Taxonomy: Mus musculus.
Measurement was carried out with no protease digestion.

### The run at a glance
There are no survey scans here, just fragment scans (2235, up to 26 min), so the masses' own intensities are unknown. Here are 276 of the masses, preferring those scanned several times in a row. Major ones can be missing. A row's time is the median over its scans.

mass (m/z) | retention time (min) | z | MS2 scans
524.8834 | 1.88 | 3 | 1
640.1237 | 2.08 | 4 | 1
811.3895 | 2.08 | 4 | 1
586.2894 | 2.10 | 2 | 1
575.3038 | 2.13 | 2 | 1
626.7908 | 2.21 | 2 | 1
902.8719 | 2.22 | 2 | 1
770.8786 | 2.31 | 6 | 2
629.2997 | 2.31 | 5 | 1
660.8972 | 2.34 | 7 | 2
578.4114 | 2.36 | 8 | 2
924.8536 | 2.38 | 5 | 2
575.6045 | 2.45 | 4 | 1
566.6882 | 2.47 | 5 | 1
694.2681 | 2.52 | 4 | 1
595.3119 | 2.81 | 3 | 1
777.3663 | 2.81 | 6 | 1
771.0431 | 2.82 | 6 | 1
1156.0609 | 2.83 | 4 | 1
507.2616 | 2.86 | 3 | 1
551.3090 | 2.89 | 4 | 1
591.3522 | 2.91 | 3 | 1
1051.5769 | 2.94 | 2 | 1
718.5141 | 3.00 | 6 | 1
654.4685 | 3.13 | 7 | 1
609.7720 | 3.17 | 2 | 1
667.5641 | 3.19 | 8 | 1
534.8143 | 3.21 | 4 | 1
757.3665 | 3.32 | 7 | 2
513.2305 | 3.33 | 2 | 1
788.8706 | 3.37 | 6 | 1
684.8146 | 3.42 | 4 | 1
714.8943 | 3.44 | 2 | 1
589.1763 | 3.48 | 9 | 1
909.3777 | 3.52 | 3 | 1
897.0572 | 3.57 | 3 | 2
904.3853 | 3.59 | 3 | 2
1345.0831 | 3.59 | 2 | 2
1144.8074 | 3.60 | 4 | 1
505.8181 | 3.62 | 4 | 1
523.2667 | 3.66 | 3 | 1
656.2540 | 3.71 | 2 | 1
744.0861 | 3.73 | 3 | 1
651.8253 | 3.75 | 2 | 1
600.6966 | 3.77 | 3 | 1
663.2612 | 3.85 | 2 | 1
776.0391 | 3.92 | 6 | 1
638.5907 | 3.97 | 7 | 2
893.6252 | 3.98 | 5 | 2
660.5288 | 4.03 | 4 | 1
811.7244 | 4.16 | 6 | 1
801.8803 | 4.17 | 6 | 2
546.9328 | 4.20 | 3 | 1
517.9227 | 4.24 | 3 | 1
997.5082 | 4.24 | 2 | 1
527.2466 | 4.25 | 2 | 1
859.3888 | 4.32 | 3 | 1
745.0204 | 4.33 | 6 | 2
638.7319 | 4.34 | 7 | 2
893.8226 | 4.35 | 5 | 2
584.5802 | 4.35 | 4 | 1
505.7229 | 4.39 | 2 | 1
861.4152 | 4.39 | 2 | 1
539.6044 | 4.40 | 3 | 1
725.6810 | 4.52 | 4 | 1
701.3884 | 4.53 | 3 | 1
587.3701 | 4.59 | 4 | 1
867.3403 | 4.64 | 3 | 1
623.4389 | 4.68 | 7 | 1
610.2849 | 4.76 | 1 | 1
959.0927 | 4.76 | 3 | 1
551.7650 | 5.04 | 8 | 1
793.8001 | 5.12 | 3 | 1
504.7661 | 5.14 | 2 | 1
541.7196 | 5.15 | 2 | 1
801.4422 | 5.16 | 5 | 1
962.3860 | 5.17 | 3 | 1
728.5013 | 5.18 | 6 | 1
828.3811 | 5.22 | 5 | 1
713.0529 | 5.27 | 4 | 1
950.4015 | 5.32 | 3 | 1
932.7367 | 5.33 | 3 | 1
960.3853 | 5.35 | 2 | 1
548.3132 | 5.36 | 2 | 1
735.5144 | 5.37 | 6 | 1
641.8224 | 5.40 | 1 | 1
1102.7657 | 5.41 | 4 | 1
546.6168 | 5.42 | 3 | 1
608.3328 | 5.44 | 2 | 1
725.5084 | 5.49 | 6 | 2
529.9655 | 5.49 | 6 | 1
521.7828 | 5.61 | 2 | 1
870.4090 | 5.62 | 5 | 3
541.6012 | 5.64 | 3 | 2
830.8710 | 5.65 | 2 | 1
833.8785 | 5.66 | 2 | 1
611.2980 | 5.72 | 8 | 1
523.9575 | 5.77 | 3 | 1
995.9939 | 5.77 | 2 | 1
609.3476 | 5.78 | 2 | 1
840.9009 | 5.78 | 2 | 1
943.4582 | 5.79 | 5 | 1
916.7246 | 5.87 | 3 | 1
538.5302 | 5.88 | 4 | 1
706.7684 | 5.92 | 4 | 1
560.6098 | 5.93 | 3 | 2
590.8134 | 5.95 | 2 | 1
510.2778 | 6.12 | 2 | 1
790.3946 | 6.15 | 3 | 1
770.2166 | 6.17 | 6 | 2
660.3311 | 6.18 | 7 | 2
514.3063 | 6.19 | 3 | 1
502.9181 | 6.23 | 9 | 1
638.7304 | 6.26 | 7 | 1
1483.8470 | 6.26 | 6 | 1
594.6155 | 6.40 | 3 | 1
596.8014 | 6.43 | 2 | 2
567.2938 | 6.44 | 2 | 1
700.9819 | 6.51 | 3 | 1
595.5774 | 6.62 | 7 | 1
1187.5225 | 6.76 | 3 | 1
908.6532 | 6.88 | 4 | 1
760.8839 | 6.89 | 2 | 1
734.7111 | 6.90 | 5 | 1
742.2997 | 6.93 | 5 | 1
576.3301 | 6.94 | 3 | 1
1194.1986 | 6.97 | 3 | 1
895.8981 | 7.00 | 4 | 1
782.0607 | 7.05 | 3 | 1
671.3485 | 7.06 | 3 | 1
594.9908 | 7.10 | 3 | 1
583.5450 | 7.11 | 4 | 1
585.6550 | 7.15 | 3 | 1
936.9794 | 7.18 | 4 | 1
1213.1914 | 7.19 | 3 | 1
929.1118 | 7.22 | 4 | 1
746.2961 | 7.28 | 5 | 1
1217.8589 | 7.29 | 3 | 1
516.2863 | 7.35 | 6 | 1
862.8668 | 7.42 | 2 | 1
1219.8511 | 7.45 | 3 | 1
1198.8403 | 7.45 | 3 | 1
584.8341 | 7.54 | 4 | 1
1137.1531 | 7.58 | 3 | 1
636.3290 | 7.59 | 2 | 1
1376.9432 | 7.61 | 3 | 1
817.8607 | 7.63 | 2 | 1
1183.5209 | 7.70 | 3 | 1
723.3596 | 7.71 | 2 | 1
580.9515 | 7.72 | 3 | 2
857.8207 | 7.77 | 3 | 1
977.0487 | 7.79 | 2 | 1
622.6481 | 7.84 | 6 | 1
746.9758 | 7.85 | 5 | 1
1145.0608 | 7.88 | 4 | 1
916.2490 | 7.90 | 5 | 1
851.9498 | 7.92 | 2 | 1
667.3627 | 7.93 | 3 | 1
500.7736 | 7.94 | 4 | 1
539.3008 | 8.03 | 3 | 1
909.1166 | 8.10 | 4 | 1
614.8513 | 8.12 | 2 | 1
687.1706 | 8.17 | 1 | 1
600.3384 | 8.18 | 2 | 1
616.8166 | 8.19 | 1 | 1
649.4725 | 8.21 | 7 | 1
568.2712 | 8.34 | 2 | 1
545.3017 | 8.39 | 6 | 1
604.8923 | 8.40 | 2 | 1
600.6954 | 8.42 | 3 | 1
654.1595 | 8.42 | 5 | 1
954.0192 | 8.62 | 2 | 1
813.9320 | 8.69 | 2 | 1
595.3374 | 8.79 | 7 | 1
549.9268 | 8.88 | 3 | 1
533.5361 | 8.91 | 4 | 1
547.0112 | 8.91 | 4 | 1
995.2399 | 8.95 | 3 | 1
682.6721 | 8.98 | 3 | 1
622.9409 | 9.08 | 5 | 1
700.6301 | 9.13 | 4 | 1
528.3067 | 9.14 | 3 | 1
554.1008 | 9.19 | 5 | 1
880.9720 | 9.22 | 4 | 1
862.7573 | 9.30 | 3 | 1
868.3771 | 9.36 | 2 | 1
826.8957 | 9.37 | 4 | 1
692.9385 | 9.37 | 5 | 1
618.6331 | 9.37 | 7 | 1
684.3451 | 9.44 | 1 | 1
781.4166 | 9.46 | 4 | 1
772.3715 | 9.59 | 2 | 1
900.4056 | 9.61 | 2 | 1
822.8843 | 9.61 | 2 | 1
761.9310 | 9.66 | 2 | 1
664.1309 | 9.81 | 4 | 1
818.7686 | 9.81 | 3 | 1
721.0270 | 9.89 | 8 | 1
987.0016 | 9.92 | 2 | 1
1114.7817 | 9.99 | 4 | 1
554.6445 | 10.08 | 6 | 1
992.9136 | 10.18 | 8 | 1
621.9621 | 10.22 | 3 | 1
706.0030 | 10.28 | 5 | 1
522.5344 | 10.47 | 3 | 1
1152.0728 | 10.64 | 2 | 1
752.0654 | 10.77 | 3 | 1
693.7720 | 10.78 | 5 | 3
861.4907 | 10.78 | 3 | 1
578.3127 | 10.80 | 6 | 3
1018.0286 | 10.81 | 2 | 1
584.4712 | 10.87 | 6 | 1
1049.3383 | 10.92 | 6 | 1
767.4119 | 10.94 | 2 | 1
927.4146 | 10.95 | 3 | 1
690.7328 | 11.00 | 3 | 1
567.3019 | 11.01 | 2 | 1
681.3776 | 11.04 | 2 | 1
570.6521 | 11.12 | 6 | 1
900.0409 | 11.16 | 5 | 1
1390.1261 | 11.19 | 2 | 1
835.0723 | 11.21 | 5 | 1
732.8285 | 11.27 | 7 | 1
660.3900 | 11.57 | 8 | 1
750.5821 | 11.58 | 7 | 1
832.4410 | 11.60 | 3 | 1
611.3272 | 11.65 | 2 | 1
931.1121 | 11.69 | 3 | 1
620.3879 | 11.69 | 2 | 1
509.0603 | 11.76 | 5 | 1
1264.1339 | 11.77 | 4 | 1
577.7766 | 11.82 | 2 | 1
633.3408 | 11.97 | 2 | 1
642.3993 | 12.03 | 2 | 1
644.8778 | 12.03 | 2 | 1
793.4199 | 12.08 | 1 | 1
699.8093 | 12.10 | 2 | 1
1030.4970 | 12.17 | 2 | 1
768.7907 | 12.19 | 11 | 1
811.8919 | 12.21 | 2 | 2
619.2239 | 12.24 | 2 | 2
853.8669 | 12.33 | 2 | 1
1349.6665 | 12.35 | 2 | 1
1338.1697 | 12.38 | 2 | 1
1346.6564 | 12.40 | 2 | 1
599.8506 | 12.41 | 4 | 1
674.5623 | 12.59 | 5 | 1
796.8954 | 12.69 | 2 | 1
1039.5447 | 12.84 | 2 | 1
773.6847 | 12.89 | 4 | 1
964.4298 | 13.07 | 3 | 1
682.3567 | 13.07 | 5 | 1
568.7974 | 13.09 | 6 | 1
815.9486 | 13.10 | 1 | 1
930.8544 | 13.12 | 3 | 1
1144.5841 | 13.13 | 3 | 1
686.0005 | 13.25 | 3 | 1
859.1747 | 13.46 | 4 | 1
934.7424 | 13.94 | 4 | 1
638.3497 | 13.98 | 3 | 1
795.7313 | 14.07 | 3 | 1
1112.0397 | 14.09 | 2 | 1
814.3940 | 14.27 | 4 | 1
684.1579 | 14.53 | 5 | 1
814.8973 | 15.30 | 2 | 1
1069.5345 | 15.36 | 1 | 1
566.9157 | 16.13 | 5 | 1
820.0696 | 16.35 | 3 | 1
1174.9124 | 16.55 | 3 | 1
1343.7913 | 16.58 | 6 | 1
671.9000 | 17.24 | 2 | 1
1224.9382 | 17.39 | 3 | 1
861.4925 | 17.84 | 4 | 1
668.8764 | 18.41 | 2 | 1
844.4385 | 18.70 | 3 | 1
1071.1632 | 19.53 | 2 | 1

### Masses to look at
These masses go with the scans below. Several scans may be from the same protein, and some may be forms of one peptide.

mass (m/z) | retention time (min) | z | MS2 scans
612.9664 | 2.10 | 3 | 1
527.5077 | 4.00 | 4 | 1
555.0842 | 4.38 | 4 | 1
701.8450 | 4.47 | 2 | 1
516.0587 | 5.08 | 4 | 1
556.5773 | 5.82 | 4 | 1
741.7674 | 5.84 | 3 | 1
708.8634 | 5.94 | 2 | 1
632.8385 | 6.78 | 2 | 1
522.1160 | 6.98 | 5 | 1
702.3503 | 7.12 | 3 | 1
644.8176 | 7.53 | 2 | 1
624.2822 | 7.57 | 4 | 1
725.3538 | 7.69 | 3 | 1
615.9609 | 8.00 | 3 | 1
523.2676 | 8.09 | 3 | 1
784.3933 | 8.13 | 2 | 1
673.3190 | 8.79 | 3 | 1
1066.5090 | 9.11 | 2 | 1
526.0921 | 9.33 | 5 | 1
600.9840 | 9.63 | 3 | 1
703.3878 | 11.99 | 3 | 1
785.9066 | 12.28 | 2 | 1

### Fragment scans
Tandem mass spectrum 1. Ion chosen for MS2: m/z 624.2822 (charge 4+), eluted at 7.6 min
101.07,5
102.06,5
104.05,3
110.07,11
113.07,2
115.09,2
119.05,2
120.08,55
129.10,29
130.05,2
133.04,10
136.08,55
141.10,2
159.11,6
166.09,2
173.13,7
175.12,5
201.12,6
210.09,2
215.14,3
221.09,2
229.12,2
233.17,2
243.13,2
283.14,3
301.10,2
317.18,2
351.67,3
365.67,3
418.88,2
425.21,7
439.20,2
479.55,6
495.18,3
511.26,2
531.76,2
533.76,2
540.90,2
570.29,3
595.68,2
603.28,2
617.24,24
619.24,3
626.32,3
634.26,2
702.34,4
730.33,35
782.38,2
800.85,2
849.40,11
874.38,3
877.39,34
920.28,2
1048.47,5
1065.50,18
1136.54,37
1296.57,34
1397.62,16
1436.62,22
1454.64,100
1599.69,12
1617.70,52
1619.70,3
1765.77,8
Candidate: C[+57.0215]NRGELFYGTC[+57.0215]AGPFLRC[+57.0215]C[+57.0215]R
Certainty: near certain
From: Alpha-defensin 22 (Defa22, Q8C1N8) (or a close relative)
Ions assigned: y12 at 1454.64 | immonium Y at 136.08 | immonium F at 120.08 | y13 at 1617.70 | y9 at 1136.54 | b6 at 730.33 | y10 at 1296.57 | b7 at 877.39 | b5 at 617.24 | y12-H2O at 1436.62 | y8 at 1065.50 | y11 at 1397.62 | y13-H2O at 1599.69 | a7 at 849.40 | a1 at 133.04 | y8-NH3 at 1048.47 | immonium E at 102.06 | y1 at 175.12 | a6 at 702.34 | int. EL-CO at 215.14 | y3 at 495.18 | y14-NH3++ at 874.38 | b6++ at 365.67 | int. YG at 221.09 | b7++ at 439.20 | int. EL at 243.13 | y4-NH3 at 634.26 | y13-NH3++ at 800.85

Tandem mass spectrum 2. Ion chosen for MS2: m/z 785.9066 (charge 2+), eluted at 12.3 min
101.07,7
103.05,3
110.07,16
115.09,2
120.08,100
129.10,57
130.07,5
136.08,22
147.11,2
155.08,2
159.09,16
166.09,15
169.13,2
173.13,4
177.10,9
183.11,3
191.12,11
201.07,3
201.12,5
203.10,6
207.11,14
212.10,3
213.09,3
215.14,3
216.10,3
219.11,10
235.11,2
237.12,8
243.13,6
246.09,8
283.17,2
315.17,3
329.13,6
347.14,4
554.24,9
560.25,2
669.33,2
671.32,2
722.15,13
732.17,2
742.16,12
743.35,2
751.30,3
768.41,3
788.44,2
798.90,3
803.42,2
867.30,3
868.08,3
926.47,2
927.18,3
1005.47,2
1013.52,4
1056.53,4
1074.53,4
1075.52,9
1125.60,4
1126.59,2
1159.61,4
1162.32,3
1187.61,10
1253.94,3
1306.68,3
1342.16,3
Candidate: MNTVLSRANSLFAF
Certainty: very likely
From: Signal peptidase complex subunit 3 (Spcs3, Q6ZWQ7)
Ions assigned: immonium F at 120.08 | y1 at 166.09 | b11 at 1187.61 | y2-H2O at 219.11 | y2 at 237.12 | b2 at 246.09 | b3-H2O at 329.13 | b10-H2O at 1056.53 | b10 at 1074.53 | b3 at 347.14 | y10 at 1125.60 | int. NTV at 315.17

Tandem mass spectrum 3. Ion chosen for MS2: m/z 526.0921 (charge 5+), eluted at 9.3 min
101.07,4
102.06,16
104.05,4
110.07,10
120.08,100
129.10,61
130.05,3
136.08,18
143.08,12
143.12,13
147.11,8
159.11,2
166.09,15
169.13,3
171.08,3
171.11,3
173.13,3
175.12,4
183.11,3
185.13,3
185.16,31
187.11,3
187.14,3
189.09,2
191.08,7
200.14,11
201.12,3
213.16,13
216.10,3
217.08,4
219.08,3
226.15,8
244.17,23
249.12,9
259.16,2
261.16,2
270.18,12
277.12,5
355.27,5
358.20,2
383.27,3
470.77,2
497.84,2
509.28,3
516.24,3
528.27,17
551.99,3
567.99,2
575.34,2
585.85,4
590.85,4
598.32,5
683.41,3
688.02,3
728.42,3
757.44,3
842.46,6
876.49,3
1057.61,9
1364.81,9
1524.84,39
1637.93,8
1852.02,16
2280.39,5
Candidate: LVGLFEDTNLC[+57.0215]AIHAKRVTIMPK
Certainty: very likely
From: Histone H3.2 (H3c2, P84228) (or a close relative)
Ions assigned: immonium F at 120.08 | y1-H2O at 129.10 | y13 at 1524.84 | a2 at 185.16 | y2 at 244.17 | immonium E at 102.06 | b2 at 213.16 | int. GL-CO at 143.12 | b3 at 270.18 | int. AK at 200.14 | immonium H at 110.07 | y12 at 1364.81 | int. FE-CO at 249.12 | y1 at 147.11 | y2-H2O at 226.15 | y14 at 1637.93 | a4 at 355.27 | int. FE at 277.12 | int. DT at 217.08 | immonium M at 104.05 | y10++ at 590.85 | y15++ at 876.49 | int. AI at 185.13 | int. VT-H2O at 183.11 | b4 at 383.27 | int. TN at 216.10 | int. VT at 201.12 | int. VT-CO at 173.13 | int. GL at 171.11 | int. DT-CO at 189.09 | int. LF at 261.16

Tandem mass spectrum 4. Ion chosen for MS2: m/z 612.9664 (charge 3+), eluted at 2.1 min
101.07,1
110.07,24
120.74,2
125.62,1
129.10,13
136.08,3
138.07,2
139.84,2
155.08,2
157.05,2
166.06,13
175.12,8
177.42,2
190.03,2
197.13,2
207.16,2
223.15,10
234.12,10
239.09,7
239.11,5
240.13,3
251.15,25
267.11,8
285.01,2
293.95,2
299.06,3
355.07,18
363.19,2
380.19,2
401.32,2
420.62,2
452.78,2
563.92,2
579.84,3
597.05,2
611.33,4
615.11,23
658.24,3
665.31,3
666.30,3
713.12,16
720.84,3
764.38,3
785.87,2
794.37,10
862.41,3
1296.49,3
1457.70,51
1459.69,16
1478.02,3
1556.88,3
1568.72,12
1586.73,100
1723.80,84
Candidate: LHEKSSRDLIC[+57.0215]YC[+57.0215]R
Certainty: very likely
From: Alpha-defensin 20 (Defa20, Q45VN2)
Ions assigned: y12 at 1586.73 | y13 at 1723.80 | y11 at 1457.70 | b2 at 251.15 | immonium H at 110.07 | y12-H2O at 1568.72 | a2 at 223.15 | int. HE at 267.11 | y1 at 175.12 | int. HE-CO at 239.11 | y13++ at 862.41 | y4 at 658.24 | y11-NH3++ at 720.84 | immonium Y at 136.08 | y10++ at 665.31 | b3 at 380.19

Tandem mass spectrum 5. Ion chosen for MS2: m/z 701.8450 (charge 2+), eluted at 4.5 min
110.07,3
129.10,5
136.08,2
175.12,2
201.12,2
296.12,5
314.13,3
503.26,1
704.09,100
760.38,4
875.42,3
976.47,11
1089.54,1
Candidate: DPTITDGSLSGPSR
Certainty: very likely
From: Caldesmon 1 (Cald1, E9QA15)
Ions assigned: y10 at 976.47 | b3-H2O at 296.12 | y8 at 760.38 | b3 at 314.13 | y9 at 875.42 | y1 at 175.12 | y5 at 503.26 | y11 at 1089.54

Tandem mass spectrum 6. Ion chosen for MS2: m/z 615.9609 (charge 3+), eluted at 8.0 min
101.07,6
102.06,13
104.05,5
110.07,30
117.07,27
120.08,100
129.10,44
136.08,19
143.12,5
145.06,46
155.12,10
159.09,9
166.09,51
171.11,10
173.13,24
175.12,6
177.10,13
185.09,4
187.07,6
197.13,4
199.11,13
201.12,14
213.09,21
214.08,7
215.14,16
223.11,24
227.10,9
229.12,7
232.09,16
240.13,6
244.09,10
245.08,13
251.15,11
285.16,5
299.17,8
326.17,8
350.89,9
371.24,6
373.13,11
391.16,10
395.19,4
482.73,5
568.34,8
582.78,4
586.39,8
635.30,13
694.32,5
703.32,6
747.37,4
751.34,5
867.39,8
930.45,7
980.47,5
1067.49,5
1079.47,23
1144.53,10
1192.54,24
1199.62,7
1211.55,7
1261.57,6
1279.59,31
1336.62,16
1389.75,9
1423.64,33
Candidate: SGSLDELSERHPDLSGF
Certainty: near certain
From: Fibrinogen alpha chain (Fga, E9PV24)
Ions assigned: immonium F at 120.08 | y1 at 166.09 | b2 at 145.06 | b13 at 1423.64 | immonium H at 110.07 | a2 at 117.07 | y2 at 223.11 | int. SL-CO at 173.13 | int. PD at 213.09 | b3 at 232.09 | int. SL at 201.12 | int. DE at 245.08 | y6 at 635.30 | immonium E at 102.06 | y10 at 1144.53 | int. PDL at 326.17 | b11 at 1211.55 | b3-H2O at 214.08 | int. LD at 229.12 | b13-H2O++ at 703.32 | y13++ at 751.34 | int. PD-CO at 185.09

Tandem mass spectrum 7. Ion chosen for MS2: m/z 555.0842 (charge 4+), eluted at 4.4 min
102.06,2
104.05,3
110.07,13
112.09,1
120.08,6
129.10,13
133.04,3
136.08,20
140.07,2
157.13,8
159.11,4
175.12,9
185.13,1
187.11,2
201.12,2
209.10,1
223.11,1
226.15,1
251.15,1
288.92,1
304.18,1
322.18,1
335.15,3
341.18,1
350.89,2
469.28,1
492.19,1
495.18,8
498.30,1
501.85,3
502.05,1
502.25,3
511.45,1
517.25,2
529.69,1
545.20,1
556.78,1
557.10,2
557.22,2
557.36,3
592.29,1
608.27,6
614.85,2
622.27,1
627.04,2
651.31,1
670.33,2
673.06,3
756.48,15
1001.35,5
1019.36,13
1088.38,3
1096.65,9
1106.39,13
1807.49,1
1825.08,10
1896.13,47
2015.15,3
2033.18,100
Candidate: AIHAKRVTIMPKDIQLARR
Certainty: very likely
From: Histone H3.2 (H3c2, P84228) (or a close relative)
Ions assigned: y17 at 2033.18 | y16 at 1896.13 | y6 at 756.48 | immonium H at 110.07 | y15 at 1825.08 | y1 at 175.12 | y9 at 1096.65 | a2 at 157.13 | immonium M at 104.05 | y17-H2O at 2015.15 | int. VT at 201.12 | immonium R-NH3 at 112.09 | int. IH at 251.15 | b2 at 185.13 | int. HA at 209.10 | int. PK at 226.15 | int. PKD at 341.18 | b3 at 322.18 | b3-H2O at 304.18

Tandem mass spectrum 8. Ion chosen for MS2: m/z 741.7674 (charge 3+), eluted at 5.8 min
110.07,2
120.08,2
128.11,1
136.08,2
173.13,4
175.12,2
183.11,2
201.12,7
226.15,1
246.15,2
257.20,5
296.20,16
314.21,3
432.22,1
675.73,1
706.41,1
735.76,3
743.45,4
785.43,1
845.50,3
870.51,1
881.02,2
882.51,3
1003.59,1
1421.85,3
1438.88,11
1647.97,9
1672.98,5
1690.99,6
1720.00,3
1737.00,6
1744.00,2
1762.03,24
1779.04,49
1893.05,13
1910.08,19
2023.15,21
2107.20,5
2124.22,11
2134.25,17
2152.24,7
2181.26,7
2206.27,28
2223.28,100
Candidate: VTIMPKDIQLARRIRGERA
Certainty: very likely
From: Histone H3.2 (H3c2, P84228) (or a close relative)
Ions assigned: prec at 2223.28 | y15 at 1779.04 | y15-NH3 at 1762.03 | y17 at 2023.15 | y16 at 1910.08 | b18 at 2134.25 | b3-H2O at 296.20 | y16-NH3 at 1893.05 | y18 at 2124.22 | y12 at 1438.88 | b2 at 201.12 | y18-NH3 at 2107.20 | a2 at 173.13 | y12-NH3 at 1421.85 | b3 at 314.21 | prec-H2O+++ at 735.76 | y2 at 246.15 | y15-H2O++ at 881.02 | b2-H2O at 183.11 | b7 at 785.43 | int. PK at 226.15 | y17-NH3++ at 1003.59 | y4 at 432.22

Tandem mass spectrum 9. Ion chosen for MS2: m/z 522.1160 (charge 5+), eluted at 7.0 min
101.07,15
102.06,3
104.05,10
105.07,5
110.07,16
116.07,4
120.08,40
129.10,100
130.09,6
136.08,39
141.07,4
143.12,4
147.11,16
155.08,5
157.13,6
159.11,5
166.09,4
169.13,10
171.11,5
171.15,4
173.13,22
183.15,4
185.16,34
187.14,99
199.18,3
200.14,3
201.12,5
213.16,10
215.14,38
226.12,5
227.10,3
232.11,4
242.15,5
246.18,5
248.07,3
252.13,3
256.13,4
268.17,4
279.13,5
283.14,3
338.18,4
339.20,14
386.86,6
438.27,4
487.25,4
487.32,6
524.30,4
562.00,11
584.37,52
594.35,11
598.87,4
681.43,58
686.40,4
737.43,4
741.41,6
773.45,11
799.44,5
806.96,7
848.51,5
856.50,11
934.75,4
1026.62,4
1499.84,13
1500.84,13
Candidate: TLVITDKEKAEKLKQSLPPGLAVK
Certainty: very likely
From: Large ribosomal subunit protein eL38 (Rpl38, Q9JJI8)
Ions assigned: y1-H2O at 129.10 | a2 at 187.14 | y7 at 681.43 | y6 at 584.37 | b2 at 215.14 | y1 at 147.11 | immonium Q at 101.07 | int. PGLA at 339.20 | y5 at 487.32 | y1-NH3 at 130.09 | int. GLA at 242.15 | y2 at 246.18 | y3++ at 159.11 | int. PGL at 268.17 | int. PGLAV at 438.27 | immonium E at 102.06 | int. PPG at 252.13

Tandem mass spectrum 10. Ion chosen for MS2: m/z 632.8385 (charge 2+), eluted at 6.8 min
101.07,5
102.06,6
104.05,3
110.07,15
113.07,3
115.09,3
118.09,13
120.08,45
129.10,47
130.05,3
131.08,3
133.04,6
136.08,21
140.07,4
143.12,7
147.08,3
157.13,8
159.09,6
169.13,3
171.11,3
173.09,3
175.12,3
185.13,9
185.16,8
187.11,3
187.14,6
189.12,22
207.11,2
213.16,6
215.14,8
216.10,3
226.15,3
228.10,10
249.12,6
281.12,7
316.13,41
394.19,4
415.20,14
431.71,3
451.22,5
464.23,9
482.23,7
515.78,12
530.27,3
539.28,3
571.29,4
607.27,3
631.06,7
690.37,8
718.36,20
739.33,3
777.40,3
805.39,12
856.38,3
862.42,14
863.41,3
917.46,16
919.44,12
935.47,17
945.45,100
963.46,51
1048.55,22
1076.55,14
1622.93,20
Candidate: GGVRGGSFSGTLAV
Certainty: near certain
From: Keratin, type I cytoskeletal 19 (Krt19, P19001) (or a close relative)
Ions assigned: b11-H2O at 945.45 | b11 at 963.46 | immonium F at 120.08 | y2 at 189.12 | a12 at 1048.55 | b8 at 718.36 | a11 at 935.47 | b12 at 1076.55 | b10 at 862.42 | y1 at 118.09 | b9 at 805.39 | int. LA at 185.13 | int. LA-CO at 157.13 | a8 at 690.37 | int. TL at 215.14 | b11++ at 482.23 | int. TL-CO at 187.14 | b9-H2O++ at 394.19 | b7 at 571.29 | b12-NH3++ at 530.27 | b10++ at 431.71 | a9 at 777.40 | y2-H2O at 171.11

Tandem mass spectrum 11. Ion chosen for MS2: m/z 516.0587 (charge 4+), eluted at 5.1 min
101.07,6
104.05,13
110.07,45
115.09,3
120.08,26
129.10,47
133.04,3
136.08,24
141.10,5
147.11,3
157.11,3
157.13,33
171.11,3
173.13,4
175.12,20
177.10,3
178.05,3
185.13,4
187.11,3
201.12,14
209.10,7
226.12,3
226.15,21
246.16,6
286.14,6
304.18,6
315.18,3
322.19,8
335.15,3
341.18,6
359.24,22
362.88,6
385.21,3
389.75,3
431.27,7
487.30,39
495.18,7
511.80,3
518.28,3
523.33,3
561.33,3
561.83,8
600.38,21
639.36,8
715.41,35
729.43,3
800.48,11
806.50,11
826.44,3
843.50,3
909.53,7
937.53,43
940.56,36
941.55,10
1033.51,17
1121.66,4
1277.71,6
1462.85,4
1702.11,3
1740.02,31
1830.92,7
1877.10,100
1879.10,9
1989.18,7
Against scan 7, this peptide measures about 156.10 Da lighter. Recurring here: scan 7's b2, b3 and y1. Moved by the same mass: scan 7's y6 to 600.38 (y5 here), y9 to 940.56 (y8 here), y16 to 1740.02 (y15 here).
Candidate: AIHAKRVTIMPKDIQLAR
Certainty: near certain
From: Histone H3.2 (H3c2, P84228) (or a close relative)
Ions assigned: immonium H at 110.07 | y4 at 487.30 | y8 at 940.56 | y6 at 715.41 | a2 at 157.13 | y15 at 1740.02 | y3 at 359.24 | y5 at 600.38 | int. PK at 226.15 | y1 at 175.12 | int. VT at 201.12 | immonium M at 104.05 | b3 at 322.19 | int. HA at 209.10 | int. PKD at 341.18 | immonium Q at 101.07 | b3-H2O at 304.18 | y2 at 246.16 | b2 at 185.13 | b10 at 1121.66 | int. VT-CO at 173.13 | b10++ at 561.33 | y7 at 843.50 | prec-NH3++++ at 511.80 | y1-H2O at 157.11

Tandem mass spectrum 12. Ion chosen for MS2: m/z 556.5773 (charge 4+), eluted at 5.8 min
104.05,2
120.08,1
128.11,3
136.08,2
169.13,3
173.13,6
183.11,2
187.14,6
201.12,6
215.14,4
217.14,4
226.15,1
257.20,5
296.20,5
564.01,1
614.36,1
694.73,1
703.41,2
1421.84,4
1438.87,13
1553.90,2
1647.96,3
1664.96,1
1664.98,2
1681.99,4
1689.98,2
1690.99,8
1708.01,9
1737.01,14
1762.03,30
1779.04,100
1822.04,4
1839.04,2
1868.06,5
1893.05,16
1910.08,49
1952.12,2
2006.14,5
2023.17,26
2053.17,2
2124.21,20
Same neutral mass as scan 8, at another charge and at about the same time. The peaks in common include scan 8's b2, y12, y15, y16, y17 and y18.
Candidate: VTIMPKDIQLARRIRGERA
Certainty: very likely
From: Histone H3.2 (H3c2, P84228) (or a close relative)
Ions assigned: y15 at 1779.04 | y16 at 1910.08 | y15-NH3 at 1762.03 | y17 at 2023.17 | y18 at 2124.21 | y16-NH3 at 1893.05 | y12 at 1438.87 | a2 at 173.13 | int. TI-CO at 187.14 | b2 at 201.12 | y17-NH3 at 2006.14 | b3-H2O at 296.20 | int. TI at 215.14 | y14 at 1681.99 | y12-NH3 at 1421.84 | y13 at 1553.90 | b2-H2O at 183.11 | immonium M at 104.05 | y14-NH3 at 1664.96 | int. PK at 226.15

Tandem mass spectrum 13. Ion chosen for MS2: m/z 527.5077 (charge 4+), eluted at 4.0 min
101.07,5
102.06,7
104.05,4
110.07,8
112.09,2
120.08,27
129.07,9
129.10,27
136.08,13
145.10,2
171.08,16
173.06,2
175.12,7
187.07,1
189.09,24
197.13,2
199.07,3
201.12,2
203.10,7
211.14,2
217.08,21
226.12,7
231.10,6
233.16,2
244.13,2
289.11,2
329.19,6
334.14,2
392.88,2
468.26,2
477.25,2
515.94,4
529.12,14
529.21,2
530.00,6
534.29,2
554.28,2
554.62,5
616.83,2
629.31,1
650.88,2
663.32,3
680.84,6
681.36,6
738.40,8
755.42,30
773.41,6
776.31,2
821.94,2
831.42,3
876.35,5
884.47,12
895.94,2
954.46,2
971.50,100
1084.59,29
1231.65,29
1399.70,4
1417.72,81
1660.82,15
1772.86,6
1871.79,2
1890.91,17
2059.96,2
Candidate: TDTEDKGEFLSEGGGVRGPR
Certainty: near certain
From: Fibrinogen alpha chain (Fga, E9PV24)
Ions assigned: y10 at 971.50 | y14 at 1417.72 | y8 at 755.42 | y11 at 1084.59 | y12 at 1231.65 | immonium F at 120.08 | a2 at 189.09 | b2 at 217.08 | y18 at 1890.91 | y16 at 1660.82 | y9 at 884.47 | y8-NH3 at 738.40 | y1 at 175.12 | immonium E at 102.06 | int. TE-CO at 203.10 | y17-NH3 at 1772.86 | y3 at 329.19 | y13++ at 680.84 | y15++ at 773.41 | int. TE at 231.10 | b8 at 876.35 | y15+++ at 515.94 | y14-H2O at 1399.70 | b2-H2O at 199.07 | int. DK at 244.13 | int. LS at 201.12 | y16+++ at 554.28 | y4-NH3 at 468.26 | y10-NH3 at 954.46 | int. GEF at 334.14 | immonium R-NH3 at 112.09 | y11-NH3++ at 534.29 | y10-H2O++ at 477.25 | int. GE at 187.07

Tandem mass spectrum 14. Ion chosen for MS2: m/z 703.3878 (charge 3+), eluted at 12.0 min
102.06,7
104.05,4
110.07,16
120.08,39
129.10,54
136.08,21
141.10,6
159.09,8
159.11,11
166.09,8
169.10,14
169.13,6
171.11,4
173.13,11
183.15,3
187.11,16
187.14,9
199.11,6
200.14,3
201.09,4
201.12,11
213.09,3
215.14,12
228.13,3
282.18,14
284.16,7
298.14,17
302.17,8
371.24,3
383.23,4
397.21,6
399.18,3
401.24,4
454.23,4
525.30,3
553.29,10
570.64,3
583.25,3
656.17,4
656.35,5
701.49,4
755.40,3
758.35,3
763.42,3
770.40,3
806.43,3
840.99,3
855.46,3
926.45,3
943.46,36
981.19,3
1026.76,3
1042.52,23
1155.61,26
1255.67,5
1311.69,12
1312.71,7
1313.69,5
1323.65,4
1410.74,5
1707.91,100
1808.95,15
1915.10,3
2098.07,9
Candidate: VSITPAEVGVLVGKDRSSFF
Certainty: near certain
From: Profilin-1 (Pfn1, P62962)
Ions assigned: y16 at 1707.91 | immonium F at 120.08 | y8 at 943.46 | y10 at 1155.61 | y9 at 1042.52 | int. PAE at 298.14 | b2 at 187.11 | y17 at 1808.95 | b3-H2O at 282.18 | b2-H2O at 169.10 | int. IT at 215.14 | y12 at 1311.69 | int. SI at 201.12 | a2 at 159.11 | int. SI-CO at 173.13 | int. PAEVGV at 553.29 | int. IT-CO at 187.14 | int. SIT at 302.17 | y1 at 166.09 | int. SIT-H2O at 284.16 | immonium E at 102.06 | int. TP at 199.11 | int. PAEV at 397.21 | y12++ at 656.35 | b4-H2O at 383.23 | b4 at 401.24 | int. TP-CO at 171.11 | int. AE at 201.09 | int. PAEVG at 454.23 | y14++ at 770.40 | int. TPAE at 399.18 | y6 at 758.35 | y8-NH3 at 926.45

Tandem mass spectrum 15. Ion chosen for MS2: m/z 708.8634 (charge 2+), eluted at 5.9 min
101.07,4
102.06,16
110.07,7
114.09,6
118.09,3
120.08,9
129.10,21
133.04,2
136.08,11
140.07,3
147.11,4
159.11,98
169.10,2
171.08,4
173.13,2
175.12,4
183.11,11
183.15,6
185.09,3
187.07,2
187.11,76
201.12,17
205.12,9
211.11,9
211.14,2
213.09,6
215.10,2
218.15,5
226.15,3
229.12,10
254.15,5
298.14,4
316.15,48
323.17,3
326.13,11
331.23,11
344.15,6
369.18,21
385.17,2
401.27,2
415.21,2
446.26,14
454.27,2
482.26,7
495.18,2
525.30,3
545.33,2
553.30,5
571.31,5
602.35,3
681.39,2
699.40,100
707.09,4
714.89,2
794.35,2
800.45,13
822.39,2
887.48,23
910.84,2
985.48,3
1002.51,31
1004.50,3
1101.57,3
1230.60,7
Candidate: SVEVDSTPGVDLAK
Certainty: near certain
From: Keratin, type I cytoskeletal 19 (Krt19, P19001) (or a close relative)
Ions assigned: y7 at 699.40 | a2 at 159.11 | b2 at 187.11 | b3 at 316.15 | y10 at 1002.51 | y9 at 887.48 | y1-H2O at 129.10 | int. PGVD at 369.18 | y2-NH3 at 201.12 | immonium E at 102.06 | y4 at 446.26 | y8 at 800.45 | int. EVD-H2O at 326.13 | y3 at 331.23 | int. VE at 229.12 | int. VE-H2O at 211.11 | int. PGVDL at 482.26 | int. EVD at 344.15 | int. PGVDLA at 553.30 | y2 at 218.15 | int. PGV at 254.15 | b3-H2O at 298.14 | y1 at 147.11 | y11 at 1101.57 | y6 at 602.35 | y10-NH3 at 985.48 | y7-H2O at 681.39 | b2-H2O at 169.10 | int. VD at 215.10 | y5 at 545.33 | b4 at 415.21

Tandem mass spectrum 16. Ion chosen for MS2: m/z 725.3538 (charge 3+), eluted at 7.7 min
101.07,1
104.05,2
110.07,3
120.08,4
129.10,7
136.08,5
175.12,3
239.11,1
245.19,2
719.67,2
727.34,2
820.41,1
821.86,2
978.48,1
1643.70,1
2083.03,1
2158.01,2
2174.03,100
Candidate: RC[+57.0215]NRGELFYGTC[+57.0215]AGPFLR
Certainty: toss-up
From: Alpha-defensin 22 (Defa22, Q8C1N8) (or a close relative), if the peptide is right
Ions assigned: prec at 2174.03 | immonium Y at 136.08 | immonium F at 120.08 | y1 at 175.12 | prec-NH3+++ at 719.67 | b14++ at 821.86 | y9 at 978.48 | y7 at 820.41

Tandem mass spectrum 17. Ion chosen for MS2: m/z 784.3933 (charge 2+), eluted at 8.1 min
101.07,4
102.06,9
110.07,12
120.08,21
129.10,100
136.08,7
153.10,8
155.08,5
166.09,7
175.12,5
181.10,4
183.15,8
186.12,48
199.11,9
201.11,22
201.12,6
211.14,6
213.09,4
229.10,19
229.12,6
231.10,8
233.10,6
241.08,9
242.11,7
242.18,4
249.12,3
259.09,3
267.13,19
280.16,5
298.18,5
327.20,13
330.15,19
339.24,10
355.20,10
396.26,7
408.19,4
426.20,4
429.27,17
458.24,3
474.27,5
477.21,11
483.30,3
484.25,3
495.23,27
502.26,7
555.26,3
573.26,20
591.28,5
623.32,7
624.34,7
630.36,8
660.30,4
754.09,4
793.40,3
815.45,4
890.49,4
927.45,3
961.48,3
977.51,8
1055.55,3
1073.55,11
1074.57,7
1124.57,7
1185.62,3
Candidate: EEGKFSGPLKPMTF
Certainty: near certain
From: Cadherin-17 (Cdh17, Q9R100)
Ions assigned: y4 at 495.23 | immonium F at 120.08 | b5-H2O at 573.26 | int. PMT at 330.15 | y2 at 267.13 | y4-H2O at 477.21 | b10 at 1073.55 | int. PLK at 339.24 | int. SGPL at 355.20 | b2-H2O at 241.08 | a1 at 102.06 | y9 at 977.51 | a2 at 231.10 | int. SGP at 242.11 | y10 at 1124.57 | y5 at 623.32 | y1 at 166.09 | int. GPLK at 396.26 | b5 at 591.28 | b8-NH3++ at 408.19 | b4-H2O at 426.20 | y7-H2O at 815.45 | y8 at 890.49 | b6-H2O at 660.30 | y2-H2O at 249.12 | b2 at 259.09 | b10-H2O at 1055.55 | b9-H2O at 927.45 | int. KPMT at 458.24

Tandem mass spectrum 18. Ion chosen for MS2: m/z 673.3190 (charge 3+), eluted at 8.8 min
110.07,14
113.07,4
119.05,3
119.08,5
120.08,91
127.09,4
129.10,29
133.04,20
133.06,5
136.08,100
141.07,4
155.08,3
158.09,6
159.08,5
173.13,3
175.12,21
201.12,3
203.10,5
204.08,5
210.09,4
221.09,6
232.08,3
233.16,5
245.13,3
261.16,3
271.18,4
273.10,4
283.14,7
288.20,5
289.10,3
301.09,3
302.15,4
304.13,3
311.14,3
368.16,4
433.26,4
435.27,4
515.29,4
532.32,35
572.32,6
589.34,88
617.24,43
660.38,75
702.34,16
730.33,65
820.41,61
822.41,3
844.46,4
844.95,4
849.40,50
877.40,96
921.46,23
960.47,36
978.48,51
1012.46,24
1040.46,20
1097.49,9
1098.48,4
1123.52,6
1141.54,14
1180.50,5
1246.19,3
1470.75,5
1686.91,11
Relative to scan 1, this peptide measures about 476.16 Da lighter. Recurring here: that scan's b5, b6, b7 and y1. Moved by the same mass: that scan's y8 to 589.34 (y5 here), y9 to 660.38 (y6 here), y10 to 820.41 (y7 here), y11 to 921.46 (y8 here), y12 to 978.48 (y9 here).
Candidate: C[+57.0215]NRGELFYGTC[+57.0215]AGPFLR
Certainty: near certain
From: Alpha-defensin 22 (Defa22, Q8C1N8) (or a close relative)
Ions assigned: immonium Y at 136.08 | b7 at 877.40 | immonium F at 120.08 | y5 at 589.34 | y6 at 660.38 | b6 at 730.33 | y7 at 820.41 | y9 at 978.48 | a7 at 849.40 | b5 at 617.24 | y9-H2O at 960.47 | y4 at 532.32 | a8 at 1012.46 | y8 at 921.46 | y1 at 175.12 | b8 at 1040.46 | a1 at 133.04 | a6 at 702.34 | y10 at 1141.54 | b9 at 1097.49 | int. FY-CO at 283.14 | y1-NH3 at 158.09 | int. YG at 221.09 | y5-NH3 at 572.32 | int. C[+57.0215]A-CO at 204.08 | y2 at 288.20 | int. GT at 159.08 | int. LF-CO at 233.16 | y3 at 435.27 | y4-NH3 at 515.29 | int. GPF at 302.15 | int. GP-CO at 127.09 | int. GT-H2O at 141.07 | y2-NH3 at 271.18 | int. LF at 261.16 | int. GP at 155.08 | int. PF at 245.13 | int. C[+57.0215]A at 232.08 | int. C[+57.0215]AG at 289.10 | int. FY at 311.14

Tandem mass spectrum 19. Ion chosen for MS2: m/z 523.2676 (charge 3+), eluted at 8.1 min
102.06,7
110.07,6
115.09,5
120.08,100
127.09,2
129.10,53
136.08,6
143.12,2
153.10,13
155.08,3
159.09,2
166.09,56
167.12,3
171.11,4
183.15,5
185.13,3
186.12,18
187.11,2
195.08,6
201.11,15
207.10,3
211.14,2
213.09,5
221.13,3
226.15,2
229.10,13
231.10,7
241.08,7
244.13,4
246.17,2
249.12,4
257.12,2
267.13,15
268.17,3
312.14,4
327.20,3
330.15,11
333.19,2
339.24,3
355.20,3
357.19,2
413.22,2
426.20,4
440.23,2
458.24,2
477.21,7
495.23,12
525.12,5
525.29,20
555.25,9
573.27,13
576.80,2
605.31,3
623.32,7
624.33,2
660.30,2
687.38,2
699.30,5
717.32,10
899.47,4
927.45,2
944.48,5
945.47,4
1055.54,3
The same neutral mass as scan 17, in a different charge state and at about the same time. Recurring here: scan 17's y1, y2, y4 and y5.
Candidate: EEGKFSGPLKPMTF
Certainty: very likely
From: Cadherin-17 (Cdh17, Q9R100)
Ions assigned: immonium F at 120.08 | y1 at 166.09 | int. GK at 186.12 | y2 at 267.13 | int. PM-CO at 201.11 | b5-H2O at 573.27 | int. PM at 229.10 | y4 at 495.23 | int. PMT at 330.15 | b7-H2O at 717.32 | a1 at 102.06 | y5 at 623.32 | a2 at 231.10 | b2-H2O at 241.08 | int. PL-CO at 183.15 | y2-H2O at 249.12 | b4-H2O at 426.20 | b9 at 945.47 | int. PMT-H2O at 312.14 | int. GP at 155.08 | int. SGPL at 355.20 | int. PLK at 339.24 | y5-H2O at 605.31 | int. GPL at 268.17 | int. PL at 211.14 | int. GP-CO at 127.09 | b9-H2O at 927.45 | b11-H2O++ at 576.80 | b6-H2O at 660.30 | int. KP at 226.15 | int. GKF at 333.19 | int. KPM at 357.19 | int. KPMT at 458.24

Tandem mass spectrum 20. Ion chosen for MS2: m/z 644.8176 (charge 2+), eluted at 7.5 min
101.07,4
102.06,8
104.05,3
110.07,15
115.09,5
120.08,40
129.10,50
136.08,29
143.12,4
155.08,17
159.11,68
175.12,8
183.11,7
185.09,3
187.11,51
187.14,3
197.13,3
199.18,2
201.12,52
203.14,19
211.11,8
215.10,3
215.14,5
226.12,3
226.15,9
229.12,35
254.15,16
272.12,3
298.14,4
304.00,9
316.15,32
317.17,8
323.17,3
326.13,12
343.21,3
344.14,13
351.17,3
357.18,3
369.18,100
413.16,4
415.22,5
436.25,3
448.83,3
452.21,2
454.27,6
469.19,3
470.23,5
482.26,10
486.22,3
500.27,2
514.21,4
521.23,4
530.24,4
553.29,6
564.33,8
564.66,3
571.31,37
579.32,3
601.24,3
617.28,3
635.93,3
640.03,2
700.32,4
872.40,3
Relative to scan 15, the neutral mass is about 128.09 Da lighter. Shared peaks include scan 15's b2, b3 and b4. Moved by the same mass: that scan's y3 to 203.14 (y2 here), y7 to 571.31 (y6 here).
Candidate: SVEVDSTPGVDLA
Certainty: near certain
From: Keratin, type I cytoskeletal 19 (Krt19, P19001) (or a close relative)
Ions assigned: int. PGVD at 369.18 | a2 at 159.11 | b2 at 187.11 | y6 at 571.31 | b3 at 316.15 | y2 at 203.14 | int. PGV at 254.15 | int. EVD at 344.14 | int. EVD-H2O at 326.13 | int. PGVDL at 482.26 | immonium E at 102.06 | y6-H2O at 553.29 | b4 at 415.22 | b5 at 530.24 | b7-H2O at 700.32 | b3-H2O at 298.14 | int. GVD at 272.12 | b9 at 872.40 | b6 at 617.28

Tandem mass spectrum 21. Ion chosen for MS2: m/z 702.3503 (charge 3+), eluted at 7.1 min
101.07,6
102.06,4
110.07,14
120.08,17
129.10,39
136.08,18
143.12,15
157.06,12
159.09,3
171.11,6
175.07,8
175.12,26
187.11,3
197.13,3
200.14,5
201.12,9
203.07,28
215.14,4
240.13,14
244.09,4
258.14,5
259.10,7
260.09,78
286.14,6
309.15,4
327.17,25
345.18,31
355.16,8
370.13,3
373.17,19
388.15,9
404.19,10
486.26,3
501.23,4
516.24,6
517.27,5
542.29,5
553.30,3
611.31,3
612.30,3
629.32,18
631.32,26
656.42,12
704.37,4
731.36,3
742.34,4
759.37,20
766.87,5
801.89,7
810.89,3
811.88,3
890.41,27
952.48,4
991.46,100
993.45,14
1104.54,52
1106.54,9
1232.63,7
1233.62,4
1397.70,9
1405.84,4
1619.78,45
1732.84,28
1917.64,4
Candidate: SDGLLSGNEKITMQNLNDR
Certainty: near certain
From: Keratin, type I cytoskeletal 19 (Krt19, P19001) (or a close relative)
Ions assigned: y8 at 991.46 | b3 at 260.09 | y9 at 1104.54 | y14 at 1619.78 | a4 at 345.18 | b2 at 203.07 | y7 at 890.41 | y5 at 631.32 | y1 at 175.12 | y6 at 759.37 | b4 at 373.17 | int. GL-CO at 143.12 | int. EK-H2O at 240.13 | y3 at 404.19 | int. LS at 201.12 | int. SGNE at 388.15 | a2 at 175.07 | b4-H2O at 355.16 | int. SGN at 259.10 | y10 at 1232.63 | y14-NH3++ at 801.89 | int. GL at 171.11 | immonium Q at 101.07 | int. DGL at 286.14 | y13++ at 766.87 | int. EK at 258.14 | y4 at 517.27 | y6-NH3 at 742.34 | int. IT at 215.14 | immonium E at 102.06 | int. NE at 244.09 | b5 at 486.26 | int. IT-H2O at 197.13 | b7-H2O at 612.30

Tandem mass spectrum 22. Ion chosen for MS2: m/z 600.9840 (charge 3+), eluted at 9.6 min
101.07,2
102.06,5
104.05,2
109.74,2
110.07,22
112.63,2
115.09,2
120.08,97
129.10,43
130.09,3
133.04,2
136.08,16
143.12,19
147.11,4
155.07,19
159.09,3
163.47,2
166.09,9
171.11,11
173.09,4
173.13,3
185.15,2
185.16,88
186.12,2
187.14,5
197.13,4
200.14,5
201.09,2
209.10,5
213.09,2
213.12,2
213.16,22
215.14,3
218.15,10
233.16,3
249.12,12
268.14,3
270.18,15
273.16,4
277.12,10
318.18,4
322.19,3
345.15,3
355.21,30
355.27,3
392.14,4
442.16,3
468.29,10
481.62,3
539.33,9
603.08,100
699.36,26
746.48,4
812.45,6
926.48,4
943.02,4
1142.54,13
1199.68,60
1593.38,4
Compared with scan 3, this peptide measures about 825.49 Da lighter. Recurring here: that scan's b2, b3 and y1. Shifted by that mass: that scan's y12 to 539.33 (y5 here), y13 to 699.36 (y6 here), y14 to 812.45 (y7 here).
Candidate: LVGLFEDTNLC[+57.0215]AIHAK
Certainty: near certain
From: Histone H3.2 (H3c2, P84228) (or a close relative)
Ions assigned: immonium F at 120.08 | a2 at 185.16 | y1-H2O at 129.10 | y3 at 355.21 | y6 at 699.36 | immonium H at 110.07 | b2 at 213.16 | int. GL-CO at 143.12 | b3 at 270.18 | int. FE-CO at 249.12 | int. GL at 171.11 | int. FE at 277.12 | y4 at 468.29 | y2 at 218.15 | y5 at 539.33 | y7 at 812.45 | immonium E at 102.06 | y2-H2O at 200.14 | int. HA at 209.10 | int. FED at 392.14 | y1 at 147.11 | int. GLF at 318.18 | y8 at 926.48 | y1-NH3 at 130.09 | int. AIH at 322.19 | immonium C(cam) at 133.04

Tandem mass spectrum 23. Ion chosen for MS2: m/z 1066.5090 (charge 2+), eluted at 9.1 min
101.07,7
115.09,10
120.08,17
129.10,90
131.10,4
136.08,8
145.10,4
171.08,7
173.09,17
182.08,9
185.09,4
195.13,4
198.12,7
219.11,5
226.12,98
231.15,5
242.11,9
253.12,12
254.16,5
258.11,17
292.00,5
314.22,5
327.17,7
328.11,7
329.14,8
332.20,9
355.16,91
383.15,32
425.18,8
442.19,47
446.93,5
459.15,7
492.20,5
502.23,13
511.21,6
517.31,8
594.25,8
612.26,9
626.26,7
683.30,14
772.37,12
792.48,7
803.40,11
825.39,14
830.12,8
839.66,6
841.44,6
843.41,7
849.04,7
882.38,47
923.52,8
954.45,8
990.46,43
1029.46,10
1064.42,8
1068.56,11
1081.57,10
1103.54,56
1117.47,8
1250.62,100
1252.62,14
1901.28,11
Candidate: [-17.0265]-QTDMKGKAFIFPQESSTAY
Certainty: near certain
From: Mucosal pentraxin (Mptx1, Q8R1M8)
Ions assigned: b11 at 1250.62 | int. PQE at 355.16 | b10 at 1103.54 | int. PQES at 442.19 | y8 at 882.38 | b9 at 990.46 | immonium F at 120.08 | b8-H2O at 825.39 | int. FPQE at 502.23 | y2 at 253.12 | b7 at 772.37 | y9 at 1029.46 | int. AFI at 332.20 | y1 at 182.08 | immonium Y at 136.08 | b6-H2O at 626.26 | b3 at 328.11 | b8 at 843.41 | b4 at 459.15 | immonium Q at 101.07 | int. KGK at 314.22 | a2 at 185.09

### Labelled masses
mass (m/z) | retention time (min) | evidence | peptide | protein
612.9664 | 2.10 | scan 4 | LHEKSSRDLIC[+57.0215]YC[+57.0215]R | Defa20
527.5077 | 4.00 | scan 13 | TDTEDKGEFLSEGGGVRGPR | Fga
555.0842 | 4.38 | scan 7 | AIHAKRVTIMPKDIQLARR | H3c2 (or a close relative)
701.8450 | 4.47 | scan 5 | DPTITDGSLSGPSR | Cald1
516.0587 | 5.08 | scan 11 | AIHAKRVTIMPKDIQLAR | H3c2 (or a close relative)
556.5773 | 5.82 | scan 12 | VTIMPKDIQLARRIRGERA | H3c2 (or a close relative)
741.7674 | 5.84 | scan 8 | VTIMPKDIQLARRIRGERA | H3c2 (or a close relative)
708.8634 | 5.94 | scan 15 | SVEVDSTPGVDLAK | Krt19 (or a close relative)
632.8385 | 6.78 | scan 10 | GGVRGGSFSGTLAV | Krt19 (or a close relative)
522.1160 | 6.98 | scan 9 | TLVITDKEKAEKLKQSLPPGLAVK | Rpl38
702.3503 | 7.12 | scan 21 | SDGLLSGNEKITMQNLNDR | Krt19 (or a close relative)
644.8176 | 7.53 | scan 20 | SVEVDSTPGVDLA | Krt19 (or a close relative)
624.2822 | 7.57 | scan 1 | C[+57.0215]NRGELFYGTC[+57.0215]AGPFLRC[+57.0215]C[+57.0215]R | Defa22 (or a close relative)
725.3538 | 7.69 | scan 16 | RC[+57.0215]NRGELFYGTC[+57.0215]AGPFLR (uncertain) | Defa22 (or a close relative), if the peptide is right
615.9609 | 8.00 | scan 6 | SGSLDELSERHPDLSGF | Fga
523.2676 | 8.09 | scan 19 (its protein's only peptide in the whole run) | EEGKFSGPLKPMTF | Cdh17 (rests on one peptide)
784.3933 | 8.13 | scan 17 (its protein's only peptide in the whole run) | EEGKFSGPLKPMTF | Cdh17 (rests on one peptide)
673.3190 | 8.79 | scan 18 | C[+57.0215]NRGELFYGTC[+57.0215]AGPFLR | Defa22 (or a close relative)
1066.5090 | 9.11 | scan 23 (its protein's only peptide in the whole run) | [-17.0265]-QTDMKGKAFIFPQESSTAY | Mptx1 (rests on one peptide)
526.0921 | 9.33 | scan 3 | LVGLFEDTNLC[+57.0215]AIHAKRVTIMPK | H3c2 (or a close relative)
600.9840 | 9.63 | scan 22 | LVGLFEDTNLC[+57.0215]AIHAK | H3c2 (or a close relative)
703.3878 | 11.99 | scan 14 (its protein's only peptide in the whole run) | VSITPAEVGVLVGKDRSSFF | Pfn1 (rests on one peptide)
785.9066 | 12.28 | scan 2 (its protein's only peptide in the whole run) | MNTVLSRANSLFAF | Spcs3 (rests on one peptide)

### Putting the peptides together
- Scans 1 and 18: 2 peptides of Alpha-defensin 22 (Defa22, Q8C1N8). These scans cover residues 71-90 of its 93 residues. Each could also come from a close relative. Scan 16 may belong here too.
- Scans 3, 7, 8, 11, 12 and 22: 5 peptides of Histone H3.2 (H3c2, P84228). These scans cover residues 101-136 of its 136 residues. Each could also come from a close relative.
- Scans 6 and 13: 2 peptides of Fibrinogen alpha chain (Fga, E9PV24). These scans cover residues 20-39 and 451-467 of its 789 residues.
- Scans 10, 15, 20 and 21: 4 peptides of Keratin, type I cytoskeletal 19 (Krt19, P19001). These scans cover residues 61-93 and 237-250 of its 403 residues.